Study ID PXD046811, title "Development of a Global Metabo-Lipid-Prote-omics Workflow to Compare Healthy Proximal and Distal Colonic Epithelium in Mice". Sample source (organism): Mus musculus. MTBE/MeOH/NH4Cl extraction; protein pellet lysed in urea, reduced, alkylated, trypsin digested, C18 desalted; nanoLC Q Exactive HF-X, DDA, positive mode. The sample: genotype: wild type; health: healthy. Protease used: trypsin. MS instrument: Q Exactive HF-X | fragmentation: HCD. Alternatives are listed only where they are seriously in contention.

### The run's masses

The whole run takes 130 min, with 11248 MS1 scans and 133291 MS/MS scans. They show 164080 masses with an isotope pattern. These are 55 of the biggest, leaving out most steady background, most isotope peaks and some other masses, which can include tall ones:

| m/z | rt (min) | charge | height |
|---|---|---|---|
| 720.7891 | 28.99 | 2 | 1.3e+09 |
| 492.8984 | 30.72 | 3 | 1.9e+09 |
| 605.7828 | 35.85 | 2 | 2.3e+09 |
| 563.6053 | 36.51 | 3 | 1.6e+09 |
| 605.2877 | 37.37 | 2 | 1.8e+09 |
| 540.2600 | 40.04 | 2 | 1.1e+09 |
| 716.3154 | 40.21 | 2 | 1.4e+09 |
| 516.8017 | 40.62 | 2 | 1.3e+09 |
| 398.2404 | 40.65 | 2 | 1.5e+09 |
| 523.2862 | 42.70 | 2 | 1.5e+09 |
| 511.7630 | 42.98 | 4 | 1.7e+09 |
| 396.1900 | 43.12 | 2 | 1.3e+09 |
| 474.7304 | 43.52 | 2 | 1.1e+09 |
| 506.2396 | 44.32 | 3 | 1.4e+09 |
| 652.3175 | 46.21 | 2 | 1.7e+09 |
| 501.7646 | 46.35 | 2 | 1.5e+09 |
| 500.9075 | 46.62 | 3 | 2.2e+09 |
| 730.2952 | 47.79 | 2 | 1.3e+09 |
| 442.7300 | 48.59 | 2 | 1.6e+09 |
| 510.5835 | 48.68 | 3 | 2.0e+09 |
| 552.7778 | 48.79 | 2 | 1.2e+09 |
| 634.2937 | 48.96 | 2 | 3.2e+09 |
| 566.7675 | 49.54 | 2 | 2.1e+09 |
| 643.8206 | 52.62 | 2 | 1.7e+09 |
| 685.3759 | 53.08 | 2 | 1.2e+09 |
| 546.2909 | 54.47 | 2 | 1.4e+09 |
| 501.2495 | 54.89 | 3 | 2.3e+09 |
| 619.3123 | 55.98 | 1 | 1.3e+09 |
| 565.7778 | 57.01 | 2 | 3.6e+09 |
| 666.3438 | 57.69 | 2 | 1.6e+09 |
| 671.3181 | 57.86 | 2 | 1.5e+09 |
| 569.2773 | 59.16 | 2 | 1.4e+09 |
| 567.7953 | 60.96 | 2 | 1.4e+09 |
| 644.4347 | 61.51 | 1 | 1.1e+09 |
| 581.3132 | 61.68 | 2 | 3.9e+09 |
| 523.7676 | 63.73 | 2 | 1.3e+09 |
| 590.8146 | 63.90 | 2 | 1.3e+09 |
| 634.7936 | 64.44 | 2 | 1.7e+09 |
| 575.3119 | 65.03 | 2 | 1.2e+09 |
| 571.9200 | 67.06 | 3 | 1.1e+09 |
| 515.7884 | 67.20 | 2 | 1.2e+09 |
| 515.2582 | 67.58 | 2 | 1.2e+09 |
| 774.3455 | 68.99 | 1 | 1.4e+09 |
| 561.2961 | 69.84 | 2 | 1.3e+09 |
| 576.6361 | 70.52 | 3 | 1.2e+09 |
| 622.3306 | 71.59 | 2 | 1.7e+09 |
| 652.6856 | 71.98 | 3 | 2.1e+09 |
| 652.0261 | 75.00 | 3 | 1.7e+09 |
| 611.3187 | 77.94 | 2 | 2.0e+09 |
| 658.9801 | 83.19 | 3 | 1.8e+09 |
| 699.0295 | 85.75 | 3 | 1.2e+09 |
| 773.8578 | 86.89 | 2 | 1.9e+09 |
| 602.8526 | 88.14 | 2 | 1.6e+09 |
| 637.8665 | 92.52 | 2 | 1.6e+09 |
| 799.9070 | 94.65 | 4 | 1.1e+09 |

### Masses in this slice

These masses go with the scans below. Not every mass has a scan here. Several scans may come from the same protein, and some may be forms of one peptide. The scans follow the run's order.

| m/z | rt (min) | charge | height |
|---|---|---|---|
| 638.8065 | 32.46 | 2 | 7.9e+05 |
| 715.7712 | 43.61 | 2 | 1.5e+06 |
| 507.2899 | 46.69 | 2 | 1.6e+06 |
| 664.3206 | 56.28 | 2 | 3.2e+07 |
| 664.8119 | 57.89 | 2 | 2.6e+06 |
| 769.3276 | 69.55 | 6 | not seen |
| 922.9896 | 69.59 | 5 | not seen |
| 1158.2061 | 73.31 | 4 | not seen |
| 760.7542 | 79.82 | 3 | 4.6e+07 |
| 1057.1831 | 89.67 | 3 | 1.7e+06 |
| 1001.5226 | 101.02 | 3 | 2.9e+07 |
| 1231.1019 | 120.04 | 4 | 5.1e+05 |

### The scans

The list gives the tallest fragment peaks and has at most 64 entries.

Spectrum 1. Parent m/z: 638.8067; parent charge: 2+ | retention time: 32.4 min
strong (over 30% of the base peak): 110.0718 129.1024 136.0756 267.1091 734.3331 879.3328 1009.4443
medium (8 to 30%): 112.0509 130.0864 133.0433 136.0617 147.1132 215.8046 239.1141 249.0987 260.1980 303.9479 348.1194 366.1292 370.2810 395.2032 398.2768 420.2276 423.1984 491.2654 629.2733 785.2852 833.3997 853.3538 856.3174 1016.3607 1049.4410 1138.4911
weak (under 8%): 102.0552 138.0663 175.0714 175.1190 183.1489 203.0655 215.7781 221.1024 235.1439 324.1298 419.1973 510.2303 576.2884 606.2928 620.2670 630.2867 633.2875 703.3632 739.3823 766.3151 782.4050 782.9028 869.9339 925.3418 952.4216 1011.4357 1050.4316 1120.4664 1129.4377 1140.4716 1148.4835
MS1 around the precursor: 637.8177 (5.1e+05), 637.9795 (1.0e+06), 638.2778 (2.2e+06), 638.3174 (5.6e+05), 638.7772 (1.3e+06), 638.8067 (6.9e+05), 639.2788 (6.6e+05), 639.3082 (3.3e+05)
Suggested sequence: KVAVPGEC(cam)C(cam)EK (prob. 0.90)
Protein: CCN family member 3 (Ccn3, Q64299)
Annotated peaks: 147.1132 (y1) | 879.3328 (y7) | 1049.4410 (y9) | 398.2768 (b4) | 129.1024 (y1-H2O) | 130.0864 (y1-NH3) | 370.2810 (a4) | 630.2867 (prec-NH3^2) | 102.0552 (Imm-E) | 133.0433 (Imm-C(cam))
Probable co-eluting peptide: HEGVSC(cam)DAC(cam)LK/2 at m/z 638.27, with 260.1980 (y2) | 267.1091 (b2) | 324.1298 (b3) | 420.2276 (y3) | 423.1984 (b4) | 491.2654 (y4) | 510.2303 (b5) | 606.2928 (y5) | 785.2852 (b7) | 853.3538 (y7) | 952.4216 (y8) | 1009.4443 (y9) | 1016.3607 (b9) | 1129.4377 (b10) | 1138.4911 (y10)

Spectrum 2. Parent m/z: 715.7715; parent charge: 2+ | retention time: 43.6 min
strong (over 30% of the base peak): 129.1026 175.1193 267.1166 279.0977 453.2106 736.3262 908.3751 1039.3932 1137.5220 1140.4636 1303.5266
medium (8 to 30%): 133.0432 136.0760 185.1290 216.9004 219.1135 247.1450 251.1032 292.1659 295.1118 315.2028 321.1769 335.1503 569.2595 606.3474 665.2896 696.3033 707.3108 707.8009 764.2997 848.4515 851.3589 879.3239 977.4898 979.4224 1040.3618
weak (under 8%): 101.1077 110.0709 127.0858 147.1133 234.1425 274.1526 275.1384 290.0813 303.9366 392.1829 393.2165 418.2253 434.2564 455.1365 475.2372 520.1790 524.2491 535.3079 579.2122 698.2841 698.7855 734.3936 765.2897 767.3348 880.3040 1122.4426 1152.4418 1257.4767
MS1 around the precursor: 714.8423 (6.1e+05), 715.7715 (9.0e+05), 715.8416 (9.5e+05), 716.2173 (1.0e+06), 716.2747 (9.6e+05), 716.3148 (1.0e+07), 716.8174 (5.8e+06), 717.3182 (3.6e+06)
Suggested sequence: DYLC(cam)DGQEDC(cam)R (prob. 0.99)
Protein: Basement membrane-specific heparan sulfate proteoglycan core protein (Hspg2, Q05793)
Annotated peaks: 175.1193 (y1) | 335.1503 (y2) | 764.2997 (y6) | 879.3239 (y7) | 520.1790 (y8^2) | 1152.4418 (y9) | 279.0977 (b2) | 392.1829 (b3) | 251.1032 (a2) | 133.0432 (Imm-C(cam)) | 136.0760 (Imm-Y)
Probable co-eluting peptide: YMC(cam)ENQATISSK/2 at m/z 716.32, with 147.1133 (y1) | 295.1118 (b2) | 321.1769 (y3) | 535.3079 (y5) | 606.3474 (y6) | 848.4515 (y8) | 977.4898 (y9) | 1137.5220 (y10)

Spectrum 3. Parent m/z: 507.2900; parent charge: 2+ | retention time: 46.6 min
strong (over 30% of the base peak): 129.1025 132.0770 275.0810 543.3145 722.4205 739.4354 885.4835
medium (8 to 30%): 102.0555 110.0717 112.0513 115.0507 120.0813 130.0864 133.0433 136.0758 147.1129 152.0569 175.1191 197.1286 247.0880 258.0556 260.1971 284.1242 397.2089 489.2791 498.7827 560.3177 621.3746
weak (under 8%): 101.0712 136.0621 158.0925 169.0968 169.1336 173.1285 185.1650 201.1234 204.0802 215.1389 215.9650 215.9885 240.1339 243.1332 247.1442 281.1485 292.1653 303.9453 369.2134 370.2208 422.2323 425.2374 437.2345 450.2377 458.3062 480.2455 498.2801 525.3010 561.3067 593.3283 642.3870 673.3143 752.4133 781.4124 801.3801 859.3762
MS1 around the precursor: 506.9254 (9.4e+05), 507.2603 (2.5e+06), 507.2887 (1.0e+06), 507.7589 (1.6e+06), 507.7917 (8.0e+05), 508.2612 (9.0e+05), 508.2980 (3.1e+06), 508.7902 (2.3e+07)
Suggested sequence: KYTYALVR (prob. 0.90)
Protein: UBX domain-containing protein 6 (Ubxn6, Q99PL6)
Annotated peaks: 175.1191 (y1) | 458.3062 (y4) | 621.3746 (y5) | 722.4205 (y6) | 885.4835 (y7) | 292.1653 (b2) | 158.0925 (y1-NH3) | 498.7827 (prec-NH3^2) | 136.0758 (Imm-Y)

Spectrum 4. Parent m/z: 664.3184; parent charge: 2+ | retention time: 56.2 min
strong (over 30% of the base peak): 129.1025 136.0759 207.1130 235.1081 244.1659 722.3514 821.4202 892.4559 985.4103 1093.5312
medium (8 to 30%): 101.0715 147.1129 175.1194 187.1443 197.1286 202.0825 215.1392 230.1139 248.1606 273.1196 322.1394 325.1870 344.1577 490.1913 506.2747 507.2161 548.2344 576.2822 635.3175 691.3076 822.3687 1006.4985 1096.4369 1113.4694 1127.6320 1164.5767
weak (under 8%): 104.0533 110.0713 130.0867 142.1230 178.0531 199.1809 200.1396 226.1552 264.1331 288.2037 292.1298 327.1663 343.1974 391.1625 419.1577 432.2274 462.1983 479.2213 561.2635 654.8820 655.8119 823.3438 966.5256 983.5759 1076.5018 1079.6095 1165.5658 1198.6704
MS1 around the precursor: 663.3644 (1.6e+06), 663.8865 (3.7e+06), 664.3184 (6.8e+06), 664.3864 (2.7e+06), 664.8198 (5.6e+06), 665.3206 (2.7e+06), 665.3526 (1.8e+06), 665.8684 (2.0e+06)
Suggested sequence: YASNAVSESMIR (prob. 0.99)
Protein: Aspartyl aminopeptidase (Dnpep, Q9Z2W0)
Annotated peaks: 175.1194 (y1) | 288.2037 (y2) | 506.2747 (y4) | 635.3175 (y5) | 722.3514 (y6) | 821.4202 (y7) | 892.4559 (y8) | 1006.4985 (y9) | 1093.5312 (y10) | 1164.5767 (y11) | 235.1081 (b2) | 322.1394 (b3) | 507.2161 (b5) | 822.3687 (b8) | 1076.5018 (y10-NH3) | 419.1577 (b4-NH3) | 490.1913 (b5-NH3) | 207.1130 (a2) | 655.8119 (prec-NH3^2) | 202.0825 (int(SN)) | 273.1196 (int(ASN)) | 344.1577 (int(ASNA)) | 104.0533 (Imm-M) | 136.0759 (Imm-Y)
Probable co-eluting peptide: LTQYMDGSGMPK/2 at m/z 664.31, with 147.1129 (y1) | 215.1392 (b2) | 244.1659 (y2) | 343.1974 (b3) | 432.2274 (y4) | 576.2822 (y6) | 691.3076 (y7) | 985.4103 (y9) | 1113.4694 (y10)

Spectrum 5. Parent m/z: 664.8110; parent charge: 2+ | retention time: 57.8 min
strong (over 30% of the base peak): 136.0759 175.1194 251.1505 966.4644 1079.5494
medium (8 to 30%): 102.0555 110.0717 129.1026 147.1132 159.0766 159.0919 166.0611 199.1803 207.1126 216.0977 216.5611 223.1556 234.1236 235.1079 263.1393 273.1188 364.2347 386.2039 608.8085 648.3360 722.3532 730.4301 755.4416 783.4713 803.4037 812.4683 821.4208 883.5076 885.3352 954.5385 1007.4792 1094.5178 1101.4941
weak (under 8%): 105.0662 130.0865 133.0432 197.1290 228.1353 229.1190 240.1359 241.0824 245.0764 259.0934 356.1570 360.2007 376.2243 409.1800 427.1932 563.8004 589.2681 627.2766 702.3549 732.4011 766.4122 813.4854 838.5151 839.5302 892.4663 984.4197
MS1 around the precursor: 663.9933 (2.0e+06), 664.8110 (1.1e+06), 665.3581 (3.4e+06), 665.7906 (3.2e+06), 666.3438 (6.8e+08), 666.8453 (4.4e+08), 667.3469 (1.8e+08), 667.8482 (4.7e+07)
Compared with scan 4, the neutral mass is about 0.99 Da heavier. The peaks in common include that scan's b2, y1, y6, y7 and y8. Shifted by that mass: that scan's y9 to 1007.4792, y10 to 1094.5178.
Suggested sequence: YASN(deam)AVSESMIR (prob. 0.99)
Protein: Aspartyl aminopeptidase (Dnpep, Q9Z2W0)
Annotated peaks: 175.1194 (y1) | 722.3532 (y6) | 821.4208 (y7) | 892.4663 (y8) | 1007.4792 (y9) | 1094.5178 (y10) | 235.1079 (b2) | 803.4037 (y7-H2O) | 589.2681 (b6-H2O) | 207.1126 (a2) | 102.0555 (Imm-E) | 136.0759 (Imm-Y)

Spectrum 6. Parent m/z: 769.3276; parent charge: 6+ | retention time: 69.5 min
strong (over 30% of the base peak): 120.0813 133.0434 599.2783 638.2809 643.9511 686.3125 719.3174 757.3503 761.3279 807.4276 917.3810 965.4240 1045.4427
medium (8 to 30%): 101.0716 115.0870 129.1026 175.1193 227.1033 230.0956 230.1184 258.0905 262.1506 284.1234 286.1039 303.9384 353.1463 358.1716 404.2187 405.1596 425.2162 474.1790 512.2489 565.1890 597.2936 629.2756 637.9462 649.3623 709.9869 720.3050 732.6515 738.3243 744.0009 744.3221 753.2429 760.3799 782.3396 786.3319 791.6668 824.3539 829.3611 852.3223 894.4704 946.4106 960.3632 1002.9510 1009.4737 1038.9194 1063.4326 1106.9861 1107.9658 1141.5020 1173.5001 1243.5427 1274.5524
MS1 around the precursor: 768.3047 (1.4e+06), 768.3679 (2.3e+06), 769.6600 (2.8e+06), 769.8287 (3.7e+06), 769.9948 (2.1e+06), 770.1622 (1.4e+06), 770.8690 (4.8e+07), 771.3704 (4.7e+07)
Suggested sequence: TC(cam)SHC(cam)RPHHFHLSASNPEGC(cam)LPC(cam)FC(cam)MGVTQQC(cam)ASSSYSR (prob. 0.90)
Protein: a variant or close relative of Basement membrane-specific heparan sulfate proteoglycan core protein (Hspg2, Q05793)
Annotated peaks: 175.1193 (y1) | 262.1506 (y2) | 425.2162 (y3) | 512.2489 (y4) | 599.2783 (y5) | 686.3125 (y6) | 757.3503 (y7) | 917.3810 (y8) | 1045.4427 (y9) | 1274.5524 (y11) | 1063.4326 (y18^2) | 829.3611 (b13^2) | 965.4240 (b16^2) | 643.9511 (b16^3) | 719.3174 (b18^3) | 1106.9861 (b19^2) | 738.3243 (b19^3) | 791.6668 (b20^3) | 1243.5427 (b21^2) | 720.3050 (b11-H2O^2) | 227.1033 (int(PE)) | 230.0956 (int(PC(cam)-CO)) | 258.0905 (int(PC(cam))) | 284.1234 (int(PEG)) | 358.1716 (int(TQQ)) | 405.1596 (int(PC(cam)F)) | 565.1890 (int(PC(cam)FC(cam))) | 101.0716 (Imm-Q) | 120.0813 (Imm-F) | 133.0434 (Imm-C(cam))

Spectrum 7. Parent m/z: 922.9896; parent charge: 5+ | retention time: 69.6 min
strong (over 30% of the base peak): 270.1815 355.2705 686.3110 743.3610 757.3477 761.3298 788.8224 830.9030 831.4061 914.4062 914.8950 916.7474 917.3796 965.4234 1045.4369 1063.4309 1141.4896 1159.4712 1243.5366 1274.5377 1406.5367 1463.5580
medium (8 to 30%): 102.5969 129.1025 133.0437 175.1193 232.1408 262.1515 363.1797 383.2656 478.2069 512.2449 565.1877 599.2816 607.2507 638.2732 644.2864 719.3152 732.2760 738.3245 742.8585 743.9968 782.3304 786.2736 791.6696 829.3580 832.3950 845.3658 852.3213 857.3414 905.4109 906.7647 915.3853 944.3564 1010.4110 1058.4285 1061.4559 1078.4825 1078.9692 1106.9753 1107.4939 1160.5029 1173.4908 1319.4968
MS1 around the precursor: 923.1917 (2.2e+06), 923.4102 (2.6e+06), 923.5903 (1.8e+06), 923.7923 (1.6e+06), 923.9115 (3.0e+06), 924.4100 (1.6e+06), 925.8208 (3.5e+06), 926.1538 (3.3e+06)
The same neutral mass as scan 6, at another charge and at about the same time. Shared peaks include scan 6's y4, y5, y6, y7, y8, y9, y11 and y18^2.
Suggested sequence: TC(cam)SHC(cam)RPHHFHLSASNPEGC(cam)LPC(cam)FC(cam)MGVTQQC(cam)ASSSYSR (prob. 0.90)
Protein: a variant or close relative of Basement membrane-specific heparan sulfate proteoglycan core protein (Hspg2, Q05793)
Annotated peaks: 175.1193 (y1) | 262.1515 (y2) | 512.2449 (y4) | 599.2816 (y5) | 686.3110 (y6) | 757.3477 (y7) | 917.3796 (y8) | 1045.4369 (y9) | 1274.5377 (y11) | 1063.4309 (y18^2) | 1173.4908 (b9) | 829.3580 (b13^2) | 965.4234 (b16^2) | 1078.4825 (b18^2) | 719.3152 (b18^3) | 1106.9753 (b19^2) | 738.3245 (b19^3) | 791.6696 (b20^3) | 1243.5366 (b21^2) | 565.1877 (int(PC(cam)FC(cam))) | 133.0437 (Imm-C(cam))
Probable co-eluting peptide: VGLIGSC(cam)TNSSYEDMGR/2 at m/z 923.41, with 232.1408 (y2) | 270.1815 (b3) | 363.1797 (y3) | 383.2656 (b4) | 478.2069 (y4) | 607.2507 (y5) | 857.3414 (y7) | 1058.4285 (y9) | 1159.4712 (y10) | 1319.4968 (y11) | 1406.5367 (y12) | 1463.5580 (y13)

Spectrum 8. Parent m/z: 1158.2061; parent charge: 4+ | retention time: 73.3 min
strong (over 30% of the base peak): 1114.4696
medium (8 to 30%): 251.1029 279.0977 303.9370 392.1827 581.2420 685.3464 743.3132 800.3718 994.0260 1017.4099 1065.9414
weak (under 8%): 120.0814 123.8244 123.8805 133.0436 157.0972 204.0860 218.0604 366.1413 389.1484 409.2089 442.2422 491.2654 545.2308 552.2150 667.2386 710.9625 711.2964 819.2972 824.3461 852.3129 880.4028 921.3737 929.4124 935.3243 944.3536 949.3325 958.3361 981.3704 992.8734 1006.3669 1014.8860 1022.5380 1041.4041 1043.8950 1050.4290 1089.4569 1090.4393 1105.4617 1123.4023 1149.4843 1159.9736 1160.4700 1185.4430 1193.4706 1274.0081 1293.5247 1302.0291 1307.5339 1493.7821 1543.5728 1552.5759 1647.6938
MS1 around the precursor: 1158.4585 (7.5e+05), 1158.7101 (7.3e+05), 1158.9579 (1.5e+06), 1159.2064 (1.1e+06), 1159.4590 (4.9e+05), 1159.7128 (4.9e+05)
Suggested sequence: DYLC(cam)DGQEDC(cam)RDGSDELGC(cam)ASPPPC(cam)EPNEFAC(cam)ENGHC(cam)ALK (prob. 0.90)
Protein: Basement membrane-specific heparan sulfate proteoglycan core protein (Hspg2, Q05793)
Annotated peaks: 491.2654 (y4) | 685.3464 (y6) | 279.0977 (b2) | 392.1827 (b3) | 552.2150 (b4) | 667.2386 (b5) | 852.3129 (b7) | 981.3704 (b8) | 958.3361 (b16^2) | 1014.8860 (b17^2) | 1123.4023 (b19^2) | 1105.4617 (y19-NH3^2) | 949.3325 (b16-H2O^2) | 1006.3669 (b17-NH3^2) | 251.1029 (a2) | 389.1484 (int(LC(cam)D)) | 581.2420 (int(PPPC(cam)E)) | 120.0814 (Imm-F) | 133.0436 (Imm-C(cam))

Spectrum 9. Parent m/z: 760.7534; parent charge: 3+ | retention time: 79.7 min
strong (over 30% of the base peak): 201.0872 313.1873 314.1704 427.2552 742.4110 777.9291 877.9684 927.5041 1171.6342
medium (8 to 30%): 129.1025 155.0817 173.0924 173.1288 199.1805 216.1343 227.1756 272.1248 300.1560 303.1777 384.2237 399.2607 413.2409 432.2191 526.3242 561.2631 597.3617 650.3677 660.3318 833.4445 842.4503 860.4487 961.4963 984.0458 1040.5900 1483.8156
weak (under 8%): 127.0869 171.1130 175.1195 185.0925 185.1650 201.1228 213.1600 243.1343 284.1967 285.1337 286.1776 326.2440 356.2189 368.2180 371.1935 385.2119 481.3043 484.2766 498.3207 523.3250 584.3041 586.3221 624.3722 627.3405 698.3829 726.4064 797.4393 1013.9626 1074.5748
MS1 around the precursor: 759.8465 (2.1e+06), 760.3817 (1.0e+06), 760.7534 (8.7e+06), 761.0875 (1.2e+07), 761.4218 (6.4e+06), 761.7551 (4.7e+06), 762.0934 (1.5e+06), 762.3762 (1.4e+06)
Suggested sequence: AELLVAEAPSKPITVTVEEQR (prob. 0.99)
Protein: a variant or close relative of Basement membrane-specific heparan sulfate proteoglycan core protein (Hspg2, Q05793)
Annotated peaks: 175.1195 (y1) | 303.1777 (y2) | 432.2191 (y3) | 561.2631 (y4) | 660.3318 (y5) | 860.4487 (y7) | 961.4963 (y8) | 1074.5748 (y9) | 1171.6342 (y10) | 586.3221 (y10^2) | 650.3677 (y11^2) | 1483.8156 (y13) | 742.4110 (y13^2) | 777.9291 (y14^2) | 842.4503 (y15^2) | 877.9684 (y16^2) | 927.5041 (y17^2) | 984.0458 (y18^2) | 1040.5900 (y19^2) | 201.0872 (b2) | 314.1704 (b3) | 427.2552 (b4) | 526.3242 (b5) | 597.3617 (b6) | 726.4064 (b7) | 797.4393 (b8) | 833.4445 (y15-H2O^2) | 173.0924 (a2) | 286.1776 (a3) | 399.2607 (a4) | 171.1130 (int(VA)) | 173.1288 (int(TV-CO)) | 185.0925 (int(PS)) | 185.1650 (int(LV-CO)) | 199.1805 (int(LL-CO)) | 201.1228 (int(TV)) | 213.1600 (int(LV)) | 216.1343 (int(SK)) | 227.1756 (int(LL)) | 243.1343 (int(EL)) | 272.1248 (int(AEA)) | 284.1967 (int(LVA)) | 300.1560 (int(VAE)) | 313.1873 (int(PSK)) | 326.2440 (int(LLV)) | 356.2189 (int(ELL)) | 371.1935 (int(VAEA)) | 384.2237 (int(APSK)) | 413.2409 (int(LVAE)) | 523.3250 (int(PSKPI)) | 624.3722 (int(PSKPIT))

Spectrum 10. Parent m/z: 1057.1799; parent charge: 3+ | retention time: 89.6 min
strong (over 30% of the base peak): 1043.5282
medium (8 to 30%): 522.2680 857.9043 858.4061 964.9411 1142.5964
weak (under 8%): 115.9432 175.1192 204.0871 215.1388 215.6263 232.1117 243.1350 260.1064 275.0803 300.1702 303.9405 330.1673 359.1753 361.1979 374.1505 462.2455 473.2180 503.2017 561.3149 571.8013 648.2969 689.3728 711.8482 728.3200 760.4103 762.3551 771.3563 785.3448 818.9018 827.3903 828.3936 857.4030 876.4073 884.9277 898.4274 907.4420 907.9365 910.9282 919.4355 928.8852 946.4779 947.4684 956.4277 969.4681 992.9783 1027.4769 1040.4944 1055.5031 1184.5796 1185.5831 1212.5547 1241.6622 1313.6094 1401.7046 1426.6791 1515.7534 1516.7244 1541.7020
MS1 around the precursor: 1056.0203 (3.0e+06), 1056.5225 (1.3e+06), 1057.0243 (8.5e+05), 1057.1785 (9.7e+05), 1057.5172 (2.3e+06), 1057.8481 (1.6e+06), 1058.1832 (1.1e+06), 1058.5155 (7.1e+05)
Suggested sequence: IESSSSHVAEGQTLDLNC(cam)VVPGQ(deam)AQVTWR (prob. 0.95)
Protein: a variant or close relative of Basement membrane-specific heparan sulfate proteoglycan core protein (Hspg2, Q05793)
Annotated peaks: 175.1192 (y1) | 361.1979 (y2) | 462.2455 (y3) | 561.3149 (y4) | 689.3728 (y5) | 760.4103 (y6) | 946.4779 (y8) | 1043.5282 (y9) | 522.2680 (y9^2) | 1142.5964 (y10) | 571.8013 (y10^2) | 1241.6622 (y11) | 1401.7046 (y12) | 1515.7534 (y13) | 243.1350 (b2) | 330.1673 (b3) | 728.3200 (b7) | 827.3903 (b8) | 898.4274 (b9) | 1027.4769 (b10) | 1212.5547 (b12) | 1313.6094 (b13) | 1426.6791 (b14) | 1541.7020 (b15) | 771.3563 (b15^2) | 884.9277 (b17^2) | 964.9411 (b18^2) | 648.2969 (b13-H2O^2) | 762.3551 (b15-H2O^2) | 818.9018 (b16-H2O^2) | 876.4073 (b17-NH3^2) | 956.4277 (b18-NH3^2) | 1055.5031 (b20-NH3^2) | 215.1388 (a2) | 232.1117 (int(C(cam)V-CO)) | 260.1064 (int(C(cam)V)) | 275.0803 (int(NC(cam))) | 359.1753 (int(C(cam)VV)) | 374.1505 (int(NC(cam)V)) | 473.2180 (int(NC(cam)VV))

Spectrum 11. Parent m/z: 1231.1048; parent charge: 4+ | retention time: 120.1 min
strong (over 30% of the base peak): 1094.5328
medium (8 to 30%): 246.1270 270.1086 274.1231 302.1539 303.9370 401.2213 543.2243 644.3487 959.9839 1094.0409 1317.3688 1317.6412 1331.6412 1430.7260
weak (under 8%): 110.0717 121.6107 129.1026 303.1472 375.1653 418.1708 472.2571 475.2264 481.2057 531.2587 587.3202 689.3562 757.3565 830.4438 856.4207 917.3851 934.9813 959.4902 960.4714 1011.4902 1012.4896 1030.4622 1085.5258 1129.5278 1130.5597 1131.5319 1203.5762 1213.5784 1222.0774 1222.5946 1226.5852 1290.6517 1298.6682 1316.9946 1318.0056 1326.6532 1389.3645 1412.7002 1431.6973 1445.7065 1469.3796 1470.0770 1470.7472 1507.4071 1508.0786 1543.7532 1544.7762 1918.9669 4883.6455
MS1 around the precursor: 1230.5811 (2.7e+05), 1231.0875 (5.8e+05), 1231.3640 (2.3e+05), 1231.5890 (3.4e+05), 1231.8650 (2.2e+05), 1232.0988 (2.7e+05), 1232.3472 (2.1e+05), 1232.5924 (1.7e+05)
Suggested sequence: unassigned

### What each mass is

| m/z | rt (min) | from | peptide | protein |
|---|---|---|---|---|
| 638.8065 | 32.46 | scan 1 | KVAVPGEC(cam)C(cam)EK | Ccn3 |
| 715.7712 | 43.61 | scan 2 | DYLC(cam)DGQEDC(cam)R | Hspg2 |
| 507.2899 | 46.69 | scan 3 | KYTYALVR | Ubxn6 |
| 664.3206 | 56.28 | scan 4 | YASNAVSESMIR | Dnpep |
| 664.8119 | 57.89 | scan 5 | YASN(deam)AVSESMIR | Dnpep |
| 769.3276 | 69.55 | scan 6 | TC(cam)SHC(cam)RPHHFHLSASNPEGC(cam)LPC(cam)FC(cam)MGVTQQC(cam)ASSSYSR | a variant or close relative of Hspg2 |
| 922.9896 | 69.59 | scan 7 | TC(cam)SHC(cam)RPHHFHLSASNPEGC(cam)LPC(cam)FC(cam)MGVTQQC(cam)ASSSYSR | a variant or close relative of Hspg2 |
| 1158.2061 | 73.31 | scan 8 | DYLC(cam)DGQEDC(cam)RDGSDELGC(cam)ASPPPC(cam)EPNEFAC(cam)ENGHC(cam)ALK | Hspg2 |
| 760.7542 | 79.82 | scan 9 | AELLVAEAPSKPITVTVEEQR | a variant or close relative of Hspg2 |
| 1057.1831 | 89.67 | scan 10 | IESSSSHVAEGQTLDLNC(cam)VVPGQ(deam)AQVTWR | a variant or close relative of Hspg2 |
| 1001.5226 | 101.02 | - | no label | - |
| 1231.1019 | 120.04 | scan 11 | no label | - |

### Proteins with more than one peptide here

- Scans 2, 6, 7, 8, 9 and 10: 5 peptides of Basement membrane-specific heparan sulfate proteoglycan core protein (Hspg2, Q05793) or of its close relatives.